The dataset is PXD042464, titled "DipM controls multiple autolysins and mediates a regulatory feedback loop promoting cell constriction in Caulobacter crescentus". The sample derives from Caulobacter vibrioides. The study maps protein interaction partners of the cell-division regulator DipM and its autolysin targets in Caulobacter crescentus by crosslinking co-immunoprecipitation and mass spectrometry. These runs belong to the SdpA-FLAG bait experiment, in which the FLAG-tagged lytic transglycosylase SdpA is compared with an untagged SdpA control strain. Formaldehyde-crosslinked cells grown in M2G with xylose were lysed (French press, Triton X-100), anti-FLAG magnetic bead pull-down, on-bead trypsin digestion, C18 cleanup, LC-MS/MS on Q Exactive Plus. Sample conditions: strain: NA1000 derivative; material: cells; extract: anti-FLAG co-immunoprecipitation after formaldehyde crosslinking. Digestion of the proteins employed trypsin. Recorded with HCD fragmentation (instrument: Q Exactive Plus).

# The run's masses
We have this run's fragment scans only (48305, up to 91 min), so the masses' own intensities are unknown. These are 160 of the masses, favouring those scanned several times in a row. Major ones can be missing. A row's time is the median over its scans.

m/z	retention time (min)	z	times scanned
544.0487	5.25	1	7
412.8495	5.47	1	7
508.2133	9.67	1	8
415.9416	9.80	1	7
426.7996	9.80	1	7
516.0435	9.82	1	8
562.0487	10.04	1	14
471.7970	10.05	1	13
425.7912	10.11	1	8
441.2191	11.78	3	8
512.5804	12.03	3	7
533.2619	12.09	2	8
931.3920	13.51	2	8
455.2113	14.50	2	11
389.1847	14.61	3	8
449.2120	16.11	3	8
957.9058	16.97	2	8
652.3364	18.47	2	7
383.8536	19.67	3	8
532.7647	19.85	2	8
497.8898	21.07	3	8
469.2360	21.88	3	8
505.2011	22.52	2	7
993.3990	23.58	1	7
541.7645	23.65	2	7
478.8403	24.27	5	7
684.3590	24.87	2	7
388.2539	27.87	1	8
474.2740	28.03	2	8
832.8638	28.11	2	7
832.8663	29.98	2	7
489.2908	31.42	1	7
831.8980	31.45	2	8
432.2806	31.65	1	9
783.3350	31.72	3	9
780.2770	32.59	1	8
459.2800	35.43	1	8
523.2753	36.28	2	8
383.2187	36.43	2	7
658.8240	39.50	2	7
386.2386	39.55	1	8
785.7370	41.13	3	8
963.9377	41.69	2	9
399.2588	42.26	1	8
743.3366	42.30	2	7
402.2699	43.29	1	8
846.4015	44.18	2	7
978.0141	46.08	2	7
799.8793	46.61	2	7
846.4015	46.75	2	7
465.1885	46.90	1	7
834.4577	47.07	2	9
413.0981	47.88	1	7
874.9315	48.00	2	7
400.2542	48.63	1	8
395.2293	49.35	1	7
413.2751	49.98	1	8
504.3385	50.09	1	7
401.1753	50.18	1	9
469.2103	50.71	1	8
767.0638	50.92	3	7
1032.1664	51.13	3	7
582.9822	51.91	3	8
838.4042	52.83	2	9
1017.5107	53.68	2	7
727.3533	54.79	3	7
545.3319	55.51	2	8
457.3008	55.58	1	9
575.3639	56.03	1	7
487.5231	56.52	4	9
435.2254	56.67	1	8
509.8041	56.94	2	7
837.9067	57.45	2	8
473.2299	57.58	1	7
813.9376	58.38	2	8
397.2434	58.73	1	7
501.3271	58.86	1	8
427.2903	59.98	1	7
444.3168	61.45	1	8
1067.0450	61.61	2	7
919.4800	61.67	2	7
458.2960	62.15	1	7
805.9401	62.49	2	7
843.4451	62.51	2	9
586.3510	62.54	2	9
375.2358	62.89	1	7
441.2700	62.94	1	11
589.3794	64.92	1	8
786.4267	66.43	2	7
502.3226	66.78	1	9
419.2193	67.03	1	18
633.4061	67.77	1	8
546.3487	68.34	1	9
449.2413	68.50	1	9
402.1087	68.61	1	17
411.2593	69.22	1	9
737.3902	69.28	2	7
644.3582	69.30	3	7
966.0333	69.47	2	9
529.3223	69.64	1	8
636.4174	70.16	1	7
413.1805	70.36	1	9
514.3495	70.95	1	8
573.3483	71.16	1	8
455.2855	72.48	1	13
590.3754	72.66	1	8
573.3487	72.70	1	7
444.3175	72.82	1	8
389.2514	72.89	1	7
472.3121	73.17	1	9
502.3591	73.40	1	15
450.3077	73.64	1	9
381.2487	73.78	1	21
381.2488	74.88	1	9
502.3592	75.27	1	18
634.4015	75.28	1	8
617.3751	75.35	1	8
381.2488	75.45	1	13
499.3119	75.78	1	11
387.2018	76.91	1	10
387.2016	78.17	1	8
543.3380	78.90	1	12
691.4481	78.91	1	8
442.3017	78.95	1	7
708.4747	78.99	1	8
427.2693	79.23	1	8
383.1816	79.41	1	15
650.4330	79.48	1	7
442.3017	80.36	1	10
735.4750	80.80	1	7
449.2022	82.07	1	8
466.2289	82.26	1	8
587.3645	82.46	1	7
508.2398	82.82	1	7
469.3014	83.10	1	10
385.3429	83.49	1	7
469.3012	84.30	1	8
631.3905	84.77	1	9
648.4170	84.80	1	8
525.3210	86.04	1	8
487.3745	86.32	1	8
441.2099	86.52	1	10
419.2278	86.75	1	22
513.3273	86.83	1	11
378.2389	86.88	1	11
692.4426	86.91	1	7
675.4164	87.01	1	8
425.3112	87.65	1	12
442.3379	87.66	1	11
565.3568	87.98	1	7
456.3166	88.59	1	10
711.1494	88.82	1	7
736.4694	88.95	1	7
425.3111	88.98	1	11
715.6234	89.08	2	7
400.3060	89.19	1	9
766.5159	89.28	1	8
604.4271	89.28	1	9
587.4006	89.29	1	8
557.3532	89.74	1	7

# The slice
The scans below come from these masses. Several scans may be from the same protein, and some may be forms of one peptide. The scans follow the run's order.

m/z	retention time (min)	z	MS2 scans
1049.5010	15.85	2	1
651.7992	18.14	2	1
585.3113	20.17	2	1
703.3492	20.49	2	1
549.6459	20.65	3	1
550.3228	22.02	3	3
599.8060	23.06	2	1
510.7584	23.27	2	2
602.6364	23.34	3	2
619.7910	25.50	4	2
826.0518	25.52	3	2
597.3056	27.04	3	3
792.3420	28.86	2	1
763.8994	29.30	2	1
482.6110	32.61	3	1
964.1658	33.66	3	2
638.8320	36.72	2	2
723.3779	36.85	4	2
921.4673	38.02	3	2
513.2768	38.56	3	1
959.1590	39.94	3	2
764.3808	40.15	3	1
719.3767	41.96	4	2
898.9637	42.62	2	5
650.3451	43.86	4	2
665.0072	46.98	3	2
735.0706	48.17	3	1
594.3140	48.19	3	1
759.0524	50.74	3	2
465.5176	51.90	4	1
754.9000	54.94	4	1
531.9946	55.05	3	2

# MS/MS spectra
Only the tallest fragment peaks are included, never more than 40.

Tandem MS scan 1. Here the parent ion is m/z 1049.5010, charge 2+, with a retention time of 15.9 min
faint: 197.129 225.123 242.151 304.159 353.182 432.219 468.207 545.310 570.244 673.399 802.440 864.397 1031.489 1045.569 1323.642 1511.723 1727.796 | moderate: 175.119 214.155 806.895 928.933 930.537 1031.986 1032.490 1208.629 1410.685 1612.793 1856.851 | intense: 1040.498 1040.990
Sequence: QIEDTTSDYDKEKLQER [0.99]
From: Chaperonin GroEL (groEL, B8H163)
Matched peaks: 175.12: y_1 +R, 304.16: y_2 +E, 432.22: y_3 +Q, 545.31: y_4 +L, 673.40: y_5 +K, 802.44: y_6 +E, 930.54: y_7 +K, 1045.57: y_8 +D, 1208.63: y_9 +Y, 1323.64: y_10 +D, 1410.69: y_11 +S, 1511.72: y_12 +T, 1612.79: y_13 +T, 806.90: y_13^2, 1727.80: y_14 +D, 864.40: y_14^2, 1856.85: y_15 +E, 928.93: y_15^2, 242.15: b_2 +QI, 225.12: b_2-NH3, 353.18: b_3-H2O, 468.21: b_4-H2O, 570.24: b_5-NH3, 214.16: a_2, 1040.50: parent-H2O^2, 1040.99: parent-NH3^2

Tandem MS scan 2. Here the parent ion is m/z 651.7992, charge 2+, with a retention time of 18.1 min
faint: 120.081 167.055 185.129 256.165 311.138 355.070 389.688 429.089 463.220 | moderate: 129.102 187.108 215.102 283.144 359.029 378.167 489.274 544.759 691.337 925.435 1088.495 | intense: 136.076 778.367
Sequence: DVYFSSDARDK [0.99]
From: Chaperonin GroEL (groEL, B8H163)
Matched peaks: 489.27: y_4, 691.34: y_6 +SD, 778.37: y_7 +S, 389.69: y_7^2, 925.44: y_8 +F, 463.22: y_8^2, 1088.50: y_9 +Y, 544.76: y_9^2, 215.10: b_2 +DV, 378.17: b_3 +Y, 129.10: y_1-H2O, 187.11: a_2, 283.14: internal-YF-CO, 311.14: internal-YF, 120.08: Imm-F, 136.08: Imm-Y

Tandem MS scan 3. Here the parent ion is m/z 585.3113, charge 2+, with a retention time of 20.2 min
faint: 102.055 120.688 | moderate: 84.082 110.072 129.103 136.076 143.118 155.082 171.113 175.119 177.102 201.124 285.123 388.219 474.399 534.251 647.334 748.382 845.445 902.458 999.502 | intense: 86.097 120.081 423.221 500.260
Sequence: VAPGPTLETER [0.99]
From: Ribosomal-protein-alanine acetyltransferase (CCNA_00329, A0A0H3C6J1)
Matched peaks: 175.12: y_1 +R, 534.25: y_4 +ETE, 647.33: y_5 +L, 748.38: y_6 +T, 845.45: y_7 +P, 423.22: y_7^2, 902.46: y_8 +G, 999.50: y_9 +P, 500.26: y_9^2, 171.11: b_2 +VA, 143.12: a_2, 155.08: internal-PG, 86.10: Imm-L/I, 102.06: Imm-E

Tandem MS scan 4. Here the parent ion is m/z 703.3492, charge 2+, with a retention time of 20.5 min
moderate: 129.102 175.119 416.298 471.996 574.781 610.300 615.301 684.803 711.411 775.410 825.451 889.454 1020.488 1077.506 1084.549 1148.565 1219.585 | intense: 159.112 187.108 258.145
Sequence: SVAAGMNPM[Oxidation]DLKR [0.99]
From: Chaperonin GroEL (groEL, B8H163)
Matched peaks: 175.12: y_1 +R, 416.30: y_3 +LK, 775.41: y_6 +PM[Oxidation]D, 889.45: y_7 +N, 1020.49: y_8 +M, 1077.51: y_9 +G, 1148.57: y_10 +A, 574.78: y_10^2, 1219.59: y_11 +A, 610.30: y_11^2, 187.11: b_2 +SV, 258.15: b_3 +A, 711.41: y_6-CH4SO, 1084.55: y_10-CH4SO, 159.11: a_2

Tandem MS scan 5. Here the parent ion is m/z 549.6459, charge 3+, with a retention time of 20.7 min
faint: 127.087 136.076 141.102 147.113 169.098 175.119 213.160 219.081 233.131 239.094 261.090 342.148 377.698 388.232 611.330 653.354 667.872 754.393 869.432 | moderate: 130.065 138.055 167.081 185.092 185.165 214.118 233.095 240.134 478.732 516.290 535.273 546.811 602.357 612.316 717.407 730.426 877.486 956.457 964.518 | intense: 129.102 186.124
Sequence: NVVIEKSFGAPRTTK [0.99]
From: Chaperonin GroEL (groEL, B8H163)
Matched peaks: 147.11: y_1 +K, 602.36: y_5, 877.49: y_8 +FGA, 964.52: y_9 +S, 546.81: y_10^2 +K, 611.33: y_11^2 +E, 667.87: y_12^2 +I, 717.41: y_13^2 +V, 214.12: b_2 +NV, 129.10: y_1-H2O, 186.12: a_2
Likely co-fragmented peptide: EM[Oxidation]VAMLSDTHQAAAR, 3+, precursor 549.59. Ions: 175.12: y_1, 388.23: y_4, 516.29: y_5, 754.39: y_7, 956.46: y_9

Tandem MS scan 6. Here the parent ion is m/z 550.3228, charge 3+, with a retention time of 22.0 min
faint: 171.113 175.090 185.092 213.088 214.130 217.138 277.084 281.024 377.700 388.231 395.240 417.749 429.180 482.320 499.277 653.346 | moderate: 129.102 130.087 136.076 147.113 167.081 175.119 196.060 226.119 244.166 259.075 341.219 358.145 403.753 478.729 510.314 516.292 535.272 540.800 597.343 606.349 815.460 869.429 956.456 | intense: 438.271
Sequence: GRPKAPQVYTIPPPK [0.99]
Matched peaks: 147.11: y_1 +K, 244.17: y_2 +P, 341.22: y_3 +P, 171.11: y_3^2, 438.27: y_4 +P, 815.46: y_7 +YTI, 214.13: b_2 +GR, 510.31: b_5 +PKA, 417.75: b_8^2 +PQV, 499.28: b_9^2 +Y, 606.35: b_11^2 +TI, 129.10: y_1-H2O, 130.09: y_1-NH3, 540.80: b_10-H2O^2, 597.34: b_11-H2O^2, 482.32: a_5, 226.12: internal-PQ, 136.08: Imm-Y
Likely co-fragmented peptide: EM[Oxidation]VAMLSDTHQAAAR, 3+, precursor 549.59. Ions: 175.12: y_1, 277.08: b_2, 388.23: y_4, 516.29: y_5, 653.35: y_6, 956.46: y_9

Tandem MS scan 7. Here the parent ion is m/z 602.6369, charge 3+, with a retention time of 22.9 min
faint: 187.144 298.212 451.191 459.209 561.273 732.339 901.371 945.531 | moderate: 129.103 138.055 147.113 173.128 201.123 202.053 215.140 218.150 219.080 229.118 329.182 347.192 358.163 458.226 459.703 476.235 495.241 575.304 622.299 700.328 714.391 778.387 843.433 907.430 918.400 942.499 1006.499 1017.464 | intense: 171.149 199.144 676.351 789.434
Sequence: AM[Oxidation]DKVGNEGVITVEEAK [0.99]
From: Chaperonin GroEL (groEL, B8H163)
Matched peaks: 147.11: y_1 +K, 218.15: y_2 +A, 347.19: y_3 +E, 476.24: y_4 +E, 575.30: y_5 +V, 676.35: y_6 +T, 789.43: y_7 +I, 945.53: y_9 +GV, 219.08: b_2 +AM[Oxidation], 561.27: b_5 +DKV, 732.34: b_7 +GN, 918.40: b_9 +EG, 459.70: b_9^2, 1017.46: b_10 +V, 129.10: y_1-H2O, 201.12: y_2-NH3, 329.18: y_3-H2O, 458.23: y_4-H2O, 459.21: y_4-NH3, 901.37: b_9-NH3, 451.19: b_9-NH3^2, 187.14: internal-IT-CO, 215.14: internal-IT, 229.12: internal-VE, 358.16: internal-VEE
Likely co-fragmented peptide: VVVEGVNM[Oxidation]VSR, 2+, precursor 602.82. Ions: 199.14: b_2, 298.21: b_3, 622.30: y_5, 778.39: y_7, 907.43: y_8, 1006.50: y_9

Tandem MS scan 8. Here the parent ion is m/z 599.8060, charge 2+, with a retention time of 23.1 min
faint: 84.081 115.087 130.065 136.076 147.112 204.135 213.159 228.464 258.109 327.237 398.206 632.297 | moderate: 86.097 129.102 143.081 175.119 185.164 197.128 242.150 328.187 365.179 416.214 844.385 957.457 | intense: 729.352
Sequence: AAVIDPGGEVDR [0.99]
From: Zn-dependent hydrolase, glyoxalase II family (CCNA_01241, A0A0H3C7G9)
Matched peaks: 175.12: y_1 +R, 632.30: y_6, 729.35: y_7 +P, 365.18: y_7^2, 844.39: y_8 +D, 957.46: y_9 +I, 143.08: b_2 +AA, 242.15: b_3 +V, 115.09: a_2, 185.16: internal-VI-CO, 213.16: internal-VI, 328.19: internal-VID, 86.10: Imm-L/I

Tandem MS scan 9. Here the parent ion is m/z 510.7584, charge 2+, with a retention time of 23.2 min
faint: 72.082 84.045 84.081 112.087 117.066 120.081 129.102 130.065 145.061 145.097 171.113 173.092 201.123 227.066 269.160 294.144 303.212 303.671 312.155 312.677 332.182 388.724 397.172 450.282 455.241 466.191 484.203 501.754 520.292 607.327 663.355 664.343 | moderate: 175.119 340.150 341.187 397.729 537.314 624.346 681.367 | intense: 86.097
Sequence: no peptide assigned

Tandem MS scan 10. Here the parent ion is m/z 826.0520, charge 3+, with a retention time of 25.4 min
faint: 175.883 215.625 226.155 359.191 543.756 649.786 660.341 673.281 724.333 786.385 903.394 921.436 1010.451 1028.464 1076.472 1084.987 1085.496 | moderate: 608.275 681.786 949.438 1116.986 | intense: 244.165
Sequence: TREGNDLYHEM[Oxidation]IESNVNVDPK [0.90]
From: ATP synthase subunit beta (atpD, Q9A2V9)
Matched peaks: 244.17: y_2 +PK, 359.19: y_3 +D, 673.28: b_6, 786.39: b_7 +L, 949.44: b_8 +Y, 543.76: b_9^2 +H, 608.28: b_10^2 +E, 681.79: b_11^2 +M[Oxidation], 903.39: b_15^2, 1116.99: b_19^2, 226.16: y_2-H2O, 921.44: a_8

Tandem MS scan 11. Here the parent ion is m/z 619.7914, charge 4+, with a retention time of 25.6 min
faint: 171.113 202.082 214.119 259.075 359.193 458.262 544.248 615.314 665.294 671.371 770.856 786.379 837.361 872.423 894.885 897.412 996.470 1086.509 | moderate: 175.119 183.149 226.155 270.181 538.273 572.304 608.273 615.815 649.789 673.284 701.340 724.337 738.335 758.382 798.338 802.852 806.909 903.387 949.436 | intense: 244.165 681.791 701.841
Same neutral mass as scan 10, in a different charge state and at about the same time. The peaks in common include scan 10's b_6, b_7, b_8, b_10^2, b_11^2, b_15^2, y_2 and y_3.
Sequence: TREGNDLYHEM[Oxidation]IESNVNVDPK [0.99]
From: ATP synthase subunit beta (atpD, Q9A2V9)
Matched peaks: 244.17: y_2 +PK, 359.19: y_3 +D, 458.26: y_4 +V, 572.30: y_5 +N, 671.37: y_6 +V, 673.28: b_6, 786.38: b_7 +L, 949.44: b_8 +Y, 1086.51: b_9 +H, 608.27: b_10^2 +E, 681.79: b_11^2 +M[Oxidation], 738.34: b_12^2 +I, 802.85: b_13^2 +E, 903.39: b_15^2 +SN, 226.16: y_2-H2O, 837.36: b_14-H2O^2, 894.89: b_15-NH3^2, 758.38: a_7, 202.08: internal-SN, 214.12: internal-NV

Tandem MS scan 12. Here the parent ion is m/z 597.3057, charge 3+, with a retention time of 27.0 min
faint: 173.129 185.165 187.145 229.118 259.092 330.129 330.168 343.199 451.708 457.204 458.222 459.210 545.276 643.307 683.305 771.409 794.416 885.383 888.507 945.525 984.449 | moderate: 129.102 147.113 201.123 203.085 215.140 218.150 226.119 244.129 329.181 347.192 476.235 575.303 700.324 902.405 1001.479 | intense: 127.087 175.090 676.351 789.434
Against scan 7, this peptide measures about 15.99 Da lighter. Recurring here: scan 7's y_1, y_2, y_3, y_4, y_5, y_6, y_7 and y_9. Shifted by that mass, divided by the ion's charge: that scan's b_2 to 203.09, b_5 to 545.28, b_9 to 902.41, b_9^2 to 451.71, b_10 to 1001.48.
Sequence: AMDKVGNEGVITVEEAK [0.99]
From: Chaperonin GroEL (groEL, B8H163)
Matched peaks: 147.11: y_1 +K, 218.15: y_2 +A, 347.19: y_3 +E, 476.24: y_4 +E, 575.30: y_5 +V, 676.35: y_6 +T, 789.43: y_7 +I, 888.51: y_8 +V, 945.53: y_9 +G, 794.42: y_15^2, 203.09: b_2 +AM, 545.28: b_5 +DKV, 902.41: b_9, 451.71: b_9^2, 1001.48: b_10 +V, 129.10: y_1-H2O, 201.12: y_2-NH3, 329.18: y_3-H2O, 330.17: y_3-NH3, 458.22: y_4-H2O, 459.21: y_4-NH3, 885.38: b_9-NH3, 984.45: b_10-NH3, 175.09: a_2, 187.15: internal-IT-CO, 215.14: internal-IT, 229.12: internal-VE, 244.13: internal-DK, 259.09: internal-EE, 330.13: internal-EEA, 343.20: internal-DKV

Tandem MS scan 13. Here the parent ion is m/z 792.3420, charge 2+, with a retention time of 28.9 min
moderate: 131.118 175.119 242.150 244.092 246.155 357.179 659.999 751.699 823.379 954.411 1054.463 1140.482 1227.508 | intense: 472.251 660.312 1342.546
Sequence: IQDSGEMYGMPEAR [0.99]
From: Zn-dependent hydrolase, glyoxalase II family (CCNA_01241, A0A0H3C7G9)
Matched peaks: 175.12: y_1 +R, 246.16: y_2 +A, 472.25: y_4 +PE, 660.31: y_6 +GM, 823.38: y_7 +Y, 954.41: y_8 +M, 1140.48: y_10 +GE, 1227.51: y_11 +S, 1342.55: y_12 +D, 242.15: b_2 +IQ, 357.18: b_3 +D, 244.09: internal-QD

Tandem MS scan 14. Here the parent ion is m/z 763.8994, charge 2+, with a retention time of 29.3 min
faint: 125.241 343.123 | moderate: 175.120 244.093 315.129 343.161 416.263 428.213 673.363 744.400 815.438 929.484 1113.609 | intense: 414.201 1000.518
Sequence: VDQAIANAAAADAAVR [0.99]
From: Multidrug resistance protein A, efflux pump (CCNA_03830, A0A0H3CCL9)
Matched peaks: 175.12: y_1 +R, 416.26: y_4 +AAV, 673.36: y_7 +AAD, 744.40: y_8 +A, 815.44: y_9 +A, 929.48: y_10 +N, 1000.52: y_11 +A, 1113.61: y_12 +I, 343.16: b_3 +VDQ, 414.20: b_4 +A, 244.09: internal-DQ, 315.13: internal-DQA, 428.21: internal-DQAI

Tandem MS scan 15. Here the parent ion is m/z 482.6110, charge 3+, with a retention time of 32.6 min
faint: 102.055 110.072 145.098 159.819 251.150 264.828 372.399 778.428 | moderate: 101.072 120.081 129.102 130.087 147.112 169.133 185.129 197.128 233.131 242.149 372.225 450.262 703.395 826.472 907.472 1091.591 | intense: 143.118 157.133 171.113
Sequence: AVAIAIEDIKTSSK [0.90]
From: Chaperonin GroEL (groEL, B8H163)
Matched peaks: 147.11: y_1 +K, 778.43: y_7, 907.47: y_8 +E, 1091.59: y_10 +AI, 171.11: b_2 +AV, 242.15: b_3 +A, 129.10: y_1-H2O, 130.09: y_1-NH3, 143.12: a_2, 102.06: Imm-E

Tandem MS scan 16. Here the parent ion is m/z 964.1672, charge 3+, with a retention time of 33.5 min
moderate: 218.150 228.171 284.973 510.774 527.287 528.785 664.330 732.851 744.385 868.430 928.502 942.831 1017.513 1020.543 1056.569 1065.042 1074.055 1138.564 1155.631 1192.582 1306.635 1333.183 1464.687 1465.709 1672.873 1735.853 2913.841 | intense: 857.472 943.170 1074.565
Sequence: KVTTNAEIAQVGTISANGDKEVGEM[Oxidation]IAK [0.90]
From: Chaperonin GroEL (groEL, B8H163)
Matched peaks: 218.15: y_2 +AK, 664.33: y_6, 1020.54: y_9 +KEV, 510.77: y_9^2, 1192.58: y_11 +GD, 1306.64: y_12 +N, 1464.69: y_14 +SA, 732.85: y_14^2, 1735.85: y_17 +GTI, 868.43: y_17^2, 1017.51: y_20^2 +AQV, 1074.06: y_21^2 +I, 1138.56: y_22^2 +E, 228.17: b_2 +KV, 744.39: b_7, 857.47: b_8 +I, 928.50: b_9 +A, 1056.57: b_10 +Q, 528.79: b_10^2, 1155.63: b_11 +V, 1065.04: y_21-H2O^2, 527.29: b_5-NH3, 942.83: parent-CH4SO^3, 943.17: parent-CH4SO^3 isotope, 1074.57: y_21^2 isotope

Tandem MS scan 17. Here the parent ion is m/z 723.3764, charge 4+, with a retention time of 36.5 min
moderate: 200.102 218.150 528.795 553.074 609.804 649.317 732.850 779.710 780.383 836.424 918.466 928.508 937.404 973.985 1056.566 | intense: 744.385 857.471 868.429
Same neutral mass as scan 16, in a different charge state, but 3 min later. Recurring here: scan 16's b_7, b_8, b_9, b_10, y_2, y_14^2 and y_17^2.
Sequence: KVTTNAEIAQVGTISANGDKEVGEM[Oxidation]IAK [0.90]
From: Chaperonin GroEL (groEL, B8H163)
Matched peaks: 218.15: y_2 +AK, 732.85: y_14^2, 868.43: y_17^2 +GTI, 744.39: b_7, 857.47: b_8 +I, 928.51: b_9 +A, 1056.57: b_10 +Q, 780.38: y_15-H2O^2, 836.42: y_17-CH4SO^2, 200.10: internal-AQ

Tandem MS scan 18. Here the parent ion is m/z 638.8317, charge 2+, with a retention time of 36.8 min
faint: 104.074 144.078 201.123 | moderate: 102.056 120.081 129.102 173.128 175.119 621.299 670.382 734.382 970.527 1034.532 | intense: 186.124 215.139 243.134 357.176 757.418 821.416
Sequence: LENVSLEM[Oxidation]LGR [0.99]
From: Chaperonin GroEL (groEL, B8H163)
Matched peaks: 175.12: y_1 +R, 621.30: y_5, 734.38: y_6 +L, 821.42: y_7 +S, 1034.53: y_9 +NV, 243.13: b_2 +LE, 357.18: b_3 +N, 757.42: y_7-CH4SO, 970.53: y_9-CH4SO, 215.14: a_2, 173.13: internal-SL-CO, 201.12: internal-SL, 102.06: Imm-E

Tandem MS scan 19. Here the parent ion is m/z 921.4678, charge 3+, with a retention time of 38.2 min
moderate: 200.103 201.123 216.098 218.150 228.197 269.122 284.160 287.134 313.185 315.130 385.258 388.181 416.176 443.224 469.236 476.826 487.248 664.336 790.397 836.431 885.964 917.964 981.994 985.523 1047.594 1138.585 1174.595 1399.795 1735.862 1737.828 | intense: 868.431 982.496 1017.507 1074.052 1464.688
Against scan 16, this peptide measures about 128.10 Da lighter. Shared peaks include that scan's y_2, y_6, y_14, y_17, y_17^2, y_20^2, y_21^2 and y_22^2.
Sequence: VTTNAEIAQVGTISANGDKEVGEM[Oxidation]IAK [0.90]
From: Chaperonin GroEL (groEL, B8H163)
Matched peaks: 218.15: y_2 +AK, 664.34: y_6, 1464.69: y_14, 1735.86: y_17 +GTI, 868.43: y_17^2, 917.96: y_18^2 +V, 981.99: y_19^2 +Q, 1017.51: y_20^2 +A, 1074.05: y_21^2 +I, 1138.59: y_22^2 +E, 201.12: b_2 +VT, 487.25: b_5 +TNA, 1174.60: y_11-H2O, 836.43: y_17-CH4SO^2, 885.96: y_18-CH4SO^2, 284.16: b_3-H2O, 469.24: b_5-H2O, 200.10: internal-AQ, 216.10: internal-TN, 269.12: internal-TNA-H2O, 287.13: internal-TNA, 313.19: internal-IAQ, 315.13: internal-NAE, 388.18: internal-TTNA, 416.18: internal-TNAE, 982.50: y_19^2 isotope

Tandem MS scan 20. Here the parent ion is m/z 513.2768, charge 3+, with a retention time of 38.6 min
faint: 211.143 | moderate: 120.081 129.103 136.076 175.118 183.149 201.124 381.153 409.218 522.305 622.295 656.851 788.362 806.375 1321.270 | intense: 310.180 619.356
Sequence: LQAHGDPSIPISFR [0.90]
From: Endo-1,3-1,4-beta glucanase-related protein (CCNA_01698, A0A0H3C8R4)
Matched peaks: 175.12: y_1 +R, 409.22: y_3 +SF, 522.31: y_4 +I, 619.36: y_5 +P, 310.18: y_5^2, 622.30: b_6, 806.38: b_8 +PS, 788.36: b_8-H2O, 183.15: internal-IP-CO, 201.12: internal-SI, 211.14: internal-IP, 381.15: internal-AHGD, 120.08: Imm-F

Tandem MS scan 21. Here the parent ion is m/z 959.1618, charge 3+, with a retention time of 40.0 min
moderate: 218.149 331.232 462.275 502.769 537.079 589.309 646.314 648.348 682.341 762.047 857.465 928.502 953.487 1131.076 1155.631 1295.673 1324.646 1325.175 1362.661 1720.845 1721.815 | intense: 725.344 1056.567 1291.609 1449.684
Compared with scan 17, the neutral mass is about 15.01 Da lighter. Shared peaks include scan 17's b_8, b_9, b_10 and y_2. Shifted by that mass, divided by the ion's charge: scan 17's y_14^2 to 725.34.
Sequence: KVTTNAEIAQVGTISAN[Deamidated]GDKEVGEMIAK [0.85]
From: Chaperonin GroEL (groEL, B8H163)
Matched peaks: 218.15: y_2 +AK, 331.23: y_3 +I, 462.28: y_4 +M, 648.35: y_6 +GE, 502.77: y_9^2 +KEV, 1291.61: y_12 +N[Deamidated]GD, 646.31: y_12^2, 1362.66: y_13 +A, 1449.68: y_14 +S, 725.34: y_14^2, 1720.85: y_17 +GTI, 1131.08: y_22^2, 1324.65: y_26^2, 857.47: b_8, 928.50: b_9 +A, 1056.57: b_10 +Q, 1155.63: b_11 +V, 1295.67: b_13-H2O, 953.49: parent-NH3^3

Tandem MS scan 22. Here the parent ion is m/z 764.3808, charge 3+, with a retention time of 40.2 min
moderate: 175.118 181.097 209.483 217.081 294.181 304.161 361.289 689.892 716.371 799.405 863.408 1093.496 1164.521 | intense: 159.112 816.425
Sequence: IPSAVGYQPTLATEM[Oxidation]GNLQER [0.90]
From: ATP synthase subunit beta (atpD, Q9A2V9)
Matched peaks: 175.12: y_1 +R, 304.16: y_2 +E, 716.37: y_6, 863.41: y_7 +M[Oxidation], 1093.50: y_9 +TE, 1164.52: y_10 +A, 816.43: b_8, 799.41: b_8-NH3

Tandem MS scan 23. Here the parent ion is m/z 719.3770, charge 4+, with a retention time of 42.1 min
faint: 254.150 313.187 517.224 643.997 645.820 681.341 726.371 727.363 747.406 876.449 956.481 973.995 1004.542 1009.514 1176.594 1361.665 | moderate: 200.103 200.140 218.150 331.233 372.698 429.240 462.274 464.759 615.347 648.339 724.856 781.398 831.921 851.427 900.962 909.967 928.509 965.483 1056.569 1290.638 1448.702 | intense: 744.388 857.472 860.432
Relative to scan 21, the neutral mass is about 0.98 Da lighter. Shared peaks include that scan's b_8, b_9, b_10, y_2, y_3, y_4 and y_6. Moved by the same mass, divided by the ion's charge: that scan's y_12 to 1290.64, y_12^2 to 645.82, y_13 to 1361.67, y_14 to 1448.70, y_14^2 to 724.86.
Sequence: KVTTNAEIAQVGTISANGDKEVGEMIAK [0.99]
From: Chaperonin GroEL (groEL, B8H163)
Matched peaks: 218.15: y_2 +AK, 331.23: y_3 +I, 462.27: y_4 +M, 648.34: y_6 +GE, 747.41: y_7 +V, 876.45: y_8 +E, 1004.54: y_9 +K, 1176.59: y_11 +GD, 1290.64: y_12 +N, 645.82: y_12^2, 1361.67: y_13 +A, 681.34: y_13^2, 1448.70: y_14 +S, 724.86: y_14^2, 781.40: y_15^2 +I, 831.92: y_16^2 +T, 860.43: y_17^2 +G, 909.97: y_18^2 +V, 974.00: y_19^2 +Q, 1009.51: y_20^2 +A, 615.35: b_6, 744.39: b_7 +E, 372.70: b_7^2, 857.47: b_8 +I, 429.24: b_8^2, 928.51: b_9 +A, 464.76: b_9^2, 1056.57: b_10 +Q, 200.14: y_2-H2O, 851.43: y_17-H2O^2, 900.96: y_18-H2O^2, 965.48: y_19-NH3^2, 726.37: b_7-H2O, 727.36: b_7-NH3, 200.10: internal-AQ, 313.19: internal-IAQ

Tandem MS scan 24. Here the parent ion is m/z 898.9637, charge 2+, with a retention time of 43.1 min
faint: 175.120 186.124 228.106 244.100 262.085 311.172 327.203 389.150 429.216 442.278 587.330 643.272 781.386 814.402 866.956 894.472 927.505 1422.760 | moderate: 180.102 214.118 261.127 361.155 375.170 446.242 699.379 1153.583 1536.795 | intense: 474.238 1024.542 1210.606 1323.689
Sequence: IM[Oxidation]NVIGEPIDEQGPIR [0.99]
From: ATP synthase subunit beta (atpD, Q9A2V9)
Matched peaks: 175.12: y_1 +R, 442.28: y_4 +GPI, 699.38: y_6 +EQ, 814.40: y_7 +D, 1024.54: y_9 +PI, 1153.58: y_10 +E, 1210.61: y_11 +G, 1323.69: y_12 +I, 1422.76: y_13 +V, 1536.80: y_14 +N, 261.13: b_2 +IM[Oxidation], 375.17: b_3 +N, 474.24: b_4 +V, 311.17: b_3-CH4SO, 446.24: a_4, 186.12: internal-NV-CO, 214.12: internal-NV, 262.09: internal-M[Oxidation]N, 327.20: internal-NVI, 361.16: internal-M[Oxidation]NV

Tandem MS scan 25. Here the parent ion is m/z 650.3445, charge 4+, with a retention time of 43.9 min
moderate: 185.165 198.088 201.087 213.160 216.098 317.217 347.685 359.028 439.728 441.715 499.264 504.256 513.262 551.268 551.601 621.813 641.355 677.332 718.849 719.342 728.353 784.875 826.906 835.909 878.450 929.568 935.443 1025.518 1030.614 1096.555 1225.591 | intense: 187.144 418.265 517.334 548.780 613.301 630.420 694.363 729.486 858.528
Sequence: TIHRDAPSFAEQTNTAEVLVTGIK [0.99]
From: ATP synthase subunit beta (atpD, Q9A2V9)
Matched peaks: 317.22: y_3 +GIK, 418.27: y_4 +T, 517.33: y_5 +V, 630.42: y_6 +L, 729.49: y_7 +V, 858.53: y_8 +E, 929.57: y_9 +A, 1030.61: y_10 +T, 694.36: b_6, 347.69: b_6^2, 878.45: b_8 +PS, 439.73: b_8^2, 1025.52: b_9 +F, 513.26: b_9^2, 1096.56: b_10 +A, 548.78: b_10^2, 1225.59: b_11 +E, 613.30: b_11^2, 677.33: b_12^2 +Q, 784.88: b_14^2 +TN, 935.44: b_17^2 +TAE, 504.26: b_9-H2O^2, 718.85: b_13-H2O^2, 719.34: b_13-NH3^2, 187.14: a_2, 185.17: internal-VL-CO, 198.09: internal-TN-H2O, 201.09: internal-AE, 213.16: internal-VL, 216.10: internal-TN

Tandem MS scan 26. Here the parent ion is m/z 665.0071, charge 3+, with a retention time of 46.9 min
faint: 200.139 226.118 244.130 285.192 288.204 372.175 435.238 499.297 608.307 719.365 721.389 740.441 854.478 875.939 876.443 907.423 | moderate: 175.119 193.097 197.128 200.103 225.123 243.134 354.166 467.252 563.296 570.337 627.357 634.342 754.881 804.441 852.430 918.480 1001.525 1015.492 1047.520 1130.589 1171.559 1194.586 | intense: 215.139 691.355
Sequence: EIELADKFENLGAQM[Oxidation]IR [0.99]
From: Chaperonin GroEL (groEL, B8H163)
Matched peaks: 175.12: y_1 +R, 288.20: y_2 +I, 435.24: y_3 +M[Oxidation], 563.30: y_4 +Q, 634.34: y_5 +A, 691.36: y_6 +G, 804.44: y_7 +L, 918.48: y_8 +N, 1047.52: y_9 +E, 1194.59: y_10 +F, 719.37: y_12^2 +DK, 754.88: y_13^2 +A, 875.94: y_15^2 +EL, 243.13: b_2 +EI, 372.18: b_3 +E, 499.30: y_4-CH4SO, 570.34: y_5-CH4SO, 627.36: y_6-CH4SO, 740.44: y_7-CH4SO, 854.48: y_8-CH4SO, 1130.59: y_10-CH4SO, 225.12: b_2-H2O, 354.17: b_3-H2O, 467.25: b_4-H2O, 1171.56: b_10-H2O, 215.14: a_2, 244.13: internal-DK, 876.44: y_15^2 isotope
Likely co-fragmented peptide: AAGLYMIC[Carbamidomethyl]TISK, 2+, precursor 664.34. Ions: 200.10: b_3, 608.31: y_5, 721.39: y_6, 852.43: y_7, 1015.49: y_8

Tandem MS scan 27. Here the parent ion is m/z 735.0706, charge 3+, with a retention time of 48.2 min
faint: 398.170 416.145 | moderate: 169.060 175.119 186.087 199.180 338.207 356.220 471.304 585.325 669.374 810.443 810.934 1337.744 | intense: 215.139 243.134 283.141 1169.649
Sequence: EIIIDPANPAPC[Carbamidomethyl]AGSLIPAKR [0.90]
From: Uncharacterized protein (CCNA_02219, A0A0H3C9A3)
Matched peaks: 175.12: y_1 +R, 471.30: y_4 +PAK, 1169.65: y_11, 585.33: y_11^2, 1337.74: y_13 +PA, 669.37: y_13^2, 810.44: y_16^2 +PAN, 243.13: b_2 +EI, 356.22: b_3 +I, 338.21: b_3-H2O, 215.14: a_2, 186.09: internal-AN, 283.14: internal-PAN, 398.17: internal-DPAN

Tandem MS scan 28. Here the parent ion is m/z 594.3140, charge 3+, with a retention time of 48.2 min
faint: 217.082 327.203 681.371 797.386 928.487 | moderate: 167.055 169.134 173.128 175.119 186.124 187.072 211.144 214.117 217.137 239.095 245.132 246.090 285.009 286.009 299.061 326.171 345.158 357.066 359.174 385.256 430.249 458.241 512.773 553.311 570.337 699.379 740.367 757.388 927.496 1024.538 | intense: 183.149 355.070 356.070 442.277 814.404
Against scan 24, the neutral mass is about 15.99 Da lighter. Shared peaks include that scan's y_1, y_4, y_6, y_7 and y_9. Moved by the same mass: that scan's b_2 to 245.13, b_3 to 359.17, b_4 to 458.24.
Sequence: IMNVIGEPIDEQGPIR [0.99]
From: ATP synthase subunit beta (atpD, Q9A2V9)
Matched peaks: 175.12: y_1 +R, 385.26: y_3 +PI, 442.28: y_4 +G, 570.34: y_5 +Q, 699.38: y_6 +E, 814.40: y_7 +D, 927.50: y_8 +I, 1024.54: y_9 +P, 512.77: y_9^2, 245.13: b_2 +IM, 359.17: b_3 +N, 458.24: b_4 +V, 757.39: b_7 +IGE, 681.37: y_6-H2O, 797.39: y_7-NH3, 553.31: b_5-H2O, 740.37: b_7-NH3, 217.14: a_2, 430.25: a_4, 183.15: internal-PI-CO, 186.12: internal-NV-CO, 187.07: internal-GE, 211.14: internal-PI, 214.12: internal-NV, 246.09: internal-MN, 326.17: internal-PID, 327.20: internal-NVI, 345.16: internal-MNV

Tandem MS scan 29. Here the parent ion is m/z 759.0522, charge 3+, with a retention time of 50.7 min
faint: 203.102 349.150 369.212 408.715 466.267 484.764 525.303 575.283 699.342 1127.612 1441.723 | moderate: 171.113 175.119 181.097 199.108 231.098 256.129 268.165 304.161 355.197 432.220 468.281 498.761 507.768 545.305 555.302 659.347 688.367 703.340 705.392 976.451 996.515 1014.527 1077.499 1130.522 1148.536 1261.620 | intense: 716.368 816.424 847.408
Relative to scan 22, the neutral mass is about 15.99 Da lighter. The peaks in common include that scan's b_8, y_1, y_2 and y_6. Shifted by that mass: scan 22's y_7 to 847.41, y_9 to 1077.50, y_10 to 1148.54.
Sequence: IPSAVGYQPTLATEMGNLQER [0.98]
From: ATP synthase subunit beta (atpD, Q9A2V9)
Matched peaks: 175.12: y_1 +R, 304.16: y_2 +E, 432.22: y_3 +Q, 545.31: y_4 +L, 659.35: y_5 +N, 716.37: y_6 +G, 847.41: y_7 +M, 976.45: y_8 +E, 1077.50: y_9 +T, 1148.54: y_10 +A, 1261.62: y_11 +L, 369.21: b_4, 468.28: b_5 +V, 525.30: b_6 +G, 688.37: b_7 +Y, 816.42: b_8 +Q, 1014.53: b_10 +PT, 1127.61: b_11 +L, 699.34: y_6-NH3, 1130.52: y_10-H2O, 996.52: b_10-H2O, 171.11: internal-AV, 181.10: internal-PT-H2O, 199.11: internal-PT, 203.10: internal-TE-CO, 231.10: internal-TE, 256.13: internal-PSA, 349.15: internal-GYQ, 355.20: internal-PSAV, 575.28: internal-PSAVGY

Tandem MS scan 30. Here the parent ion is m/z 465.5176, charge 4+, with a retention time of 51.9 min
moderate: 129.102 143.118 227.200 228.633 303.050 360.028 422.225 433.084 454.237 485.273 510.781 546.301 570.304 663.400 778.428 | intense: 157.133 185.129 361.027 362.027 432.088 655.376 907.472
Against scan 15, the neutral mass is about 413.23 Da heavier. Recurring here: scan 15's y_7 and y_8. Shifted by that mass: that scan's b_3 to 655.38 (b_7 here).
Sequence: GIDKAVAIAIEDIKTSSK [0.90]
From: Chaperonin GroEL (groEL, B8H163)
Matched peaks: 422.23: y_4, 663.40: y_6 +IK, 778.43: y_7 +D, 907.47: y_8 +E, 454.24: y_8^2, 510.78: y_9^2 +I, 546.30: y_10^2 +A, 485.27: b_5, 655.38: b_7 +VA, 129.10: y_1-H2O, 143.12: a_2

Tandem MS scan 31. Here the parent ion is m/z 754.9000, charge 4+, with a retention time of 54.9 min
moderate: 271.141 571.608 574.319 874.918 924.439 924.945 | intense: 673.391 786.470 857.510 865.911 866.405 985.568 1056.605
Sequence: EVASKTNDKAGDGTTTATVLAQAIVQEGLK [0.90]
From: Chaperonin GroEL (groEL, B8H163)
Matched peaks: 574.32: y_5, 673.39: y_6 +V, 786.47: y_7 +I, 857.51: y_8 +A, 985.57: y_9 +Q, 1056.61: y_10 +A, 874.92: b_18^2, 865.91: b_18-H2O^2, 866.41: b_18-NH3^2, 271.14: internal-AQA

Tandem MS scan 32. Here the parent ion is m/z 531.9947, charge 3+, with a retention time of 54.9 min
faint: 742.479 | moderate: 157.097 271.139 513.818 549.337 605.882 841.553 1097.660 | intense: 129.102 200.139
Sequence: GVNILANAVKVTLGPK [0.90]
From: Chaperonin GroEL (groEL, B8H163)
Matched peaks: 742.48: y_7, 841.55: y_8 +V, 513.82: y_10^2 +NA, 1097.66: y_11 +A, 549.34: y_11^2, 605.88: y_12^2 +L, 157.10: b_2 +GV, 271.14: b_3 +N, 129.10: a_2

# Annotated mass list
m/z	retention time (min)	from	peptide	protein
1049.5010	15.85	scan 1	QIEDTTSDYDKEKLQER	groEL
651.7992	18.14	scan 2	DVYFSSDARDK	groEL
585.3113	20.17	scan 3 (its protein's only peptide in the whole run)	VAPGPTLETER	Ribosomal-protein-alanine acetyltransferase (A0A0H3C6J1) (rests on one peptide)
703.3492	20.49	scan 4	SVAAGMNPM[Oxidation]DLKR	groEL
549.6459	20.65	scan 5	NVVIEKSFGAPRTTK	groEL
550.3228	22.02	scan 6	GRPKAPQVYTIPPPK	-
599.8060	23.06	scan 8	AAVIDPGGEVDR	Zn-dependent hydrolase, glyoxalase II family (A0A0H3C7G9)
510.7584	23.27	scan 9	unassigned	-
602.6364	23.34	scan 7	AM[Oxidation]DKVGNEGVITVEEAK	groEL
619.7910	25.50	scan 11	TREGNDLYHEM[Oxidation]IESNVNVDPK	atpD
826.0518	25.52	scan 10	TREGNDLYHEM[Oxidation]IESNVNVDPK	atpD
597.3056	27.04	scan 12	AMDKVGNEGVITVEEAK	groEL
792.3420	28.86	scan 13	IQDSGEMYGMPEAR	Zn-dependent hydrolase, glyoxalase II family (A0A0H3C7G9)
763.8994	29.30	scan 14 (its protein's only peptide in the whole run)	VDQAIANAAAADAAVR	Multidrug resistance protein A, efflux pump (A0A0H3CCL9) (rests on one peptide)
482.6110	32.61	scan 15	AVAIAIEDIKTSSK	groEL
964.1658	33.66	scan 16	KVTTNAEIAQVGTISANGDKEVGEM[Oxidation]IAK	groEL
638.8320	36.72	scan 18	LENVSLEM[Oxidation]LGR	groEL
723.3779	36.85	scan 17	KVTTNAEIAQVGTISANGDKEVGEM[Oxidation]IAK	groEL
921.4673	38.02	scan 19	VTTNAEIAQVGTISANGDKEVGEM[Oxidation]IAK	groEL
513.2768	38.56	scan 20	LQAHGDPSIPISFR	Endo-1,3-1,4-beta glucanase-related protein (A0A0H3C8R4)
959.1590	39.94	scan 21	KVTTNAEIAQVGTISAN[Deamidated]GDKEVGEMIAK	groEL
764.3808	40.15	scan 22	IPSAVGYQPTLATEM[Oxidation]GNLQER	atpD
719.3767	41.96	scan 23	KVTTNAEIAQVGTISANGDKEVGEMIAK	groEL
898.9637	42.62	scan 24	IM[Oxidation]NVIGEPIDEQGPIR	atpD
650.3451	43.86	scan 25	TIHRDAPSFAEQTNTAEVLVTGIK	atpD
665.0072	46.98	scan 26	EIELADKFENLGAQM[Oxidation]IR	groEL
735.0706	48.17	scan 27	EIIIDPANPAPC[Carbamidomethyl]AGSLIPAKR	Uncharacterized protein (A0A0H3C9A3)
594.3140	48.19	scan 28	IMNVIGEPIDEQGPIR	atpD
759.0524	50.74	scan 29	IPSAVGYQPTLATEMGNLQER	atpD
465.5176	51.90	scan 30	GIDKAVAIAIEDIKTSSK	groEL
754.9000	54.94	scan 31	EVASKTNDKAGDGTTTATVLAQAIVQEGLK	groEL
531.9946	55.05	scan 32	GVNILANAVKVTLGPK	groEL

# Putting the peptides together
- Scans 1, 2, 4, 5, 7, 12, 15, 16, 17, 18, 19, 21, 23, 26, 30, 31 and 32: 13 peptides of Chaperonin GroEL (groEL, B8H163). These scans cover residues 5-15, 19-34, 37-51, 59-181, 309-319 and 352-368 of its 547 residues.
- Scans 8 and 13: 2 peptides of Zn-dependent hydrolase, glyoxalase II family (CCNA_01241, A0A0H3C7G9). These scans cover residues 32-43 and 96-109 of its 238 residues.
- Scans 10, 11, 22, 24, 25, 28 and 29: 4 peptides of ATP synthase subunit beta (atpD, Q9A2V9). These scans cover residues 150-165, 171-194, 246-266 and 337-357 of its 539 residues.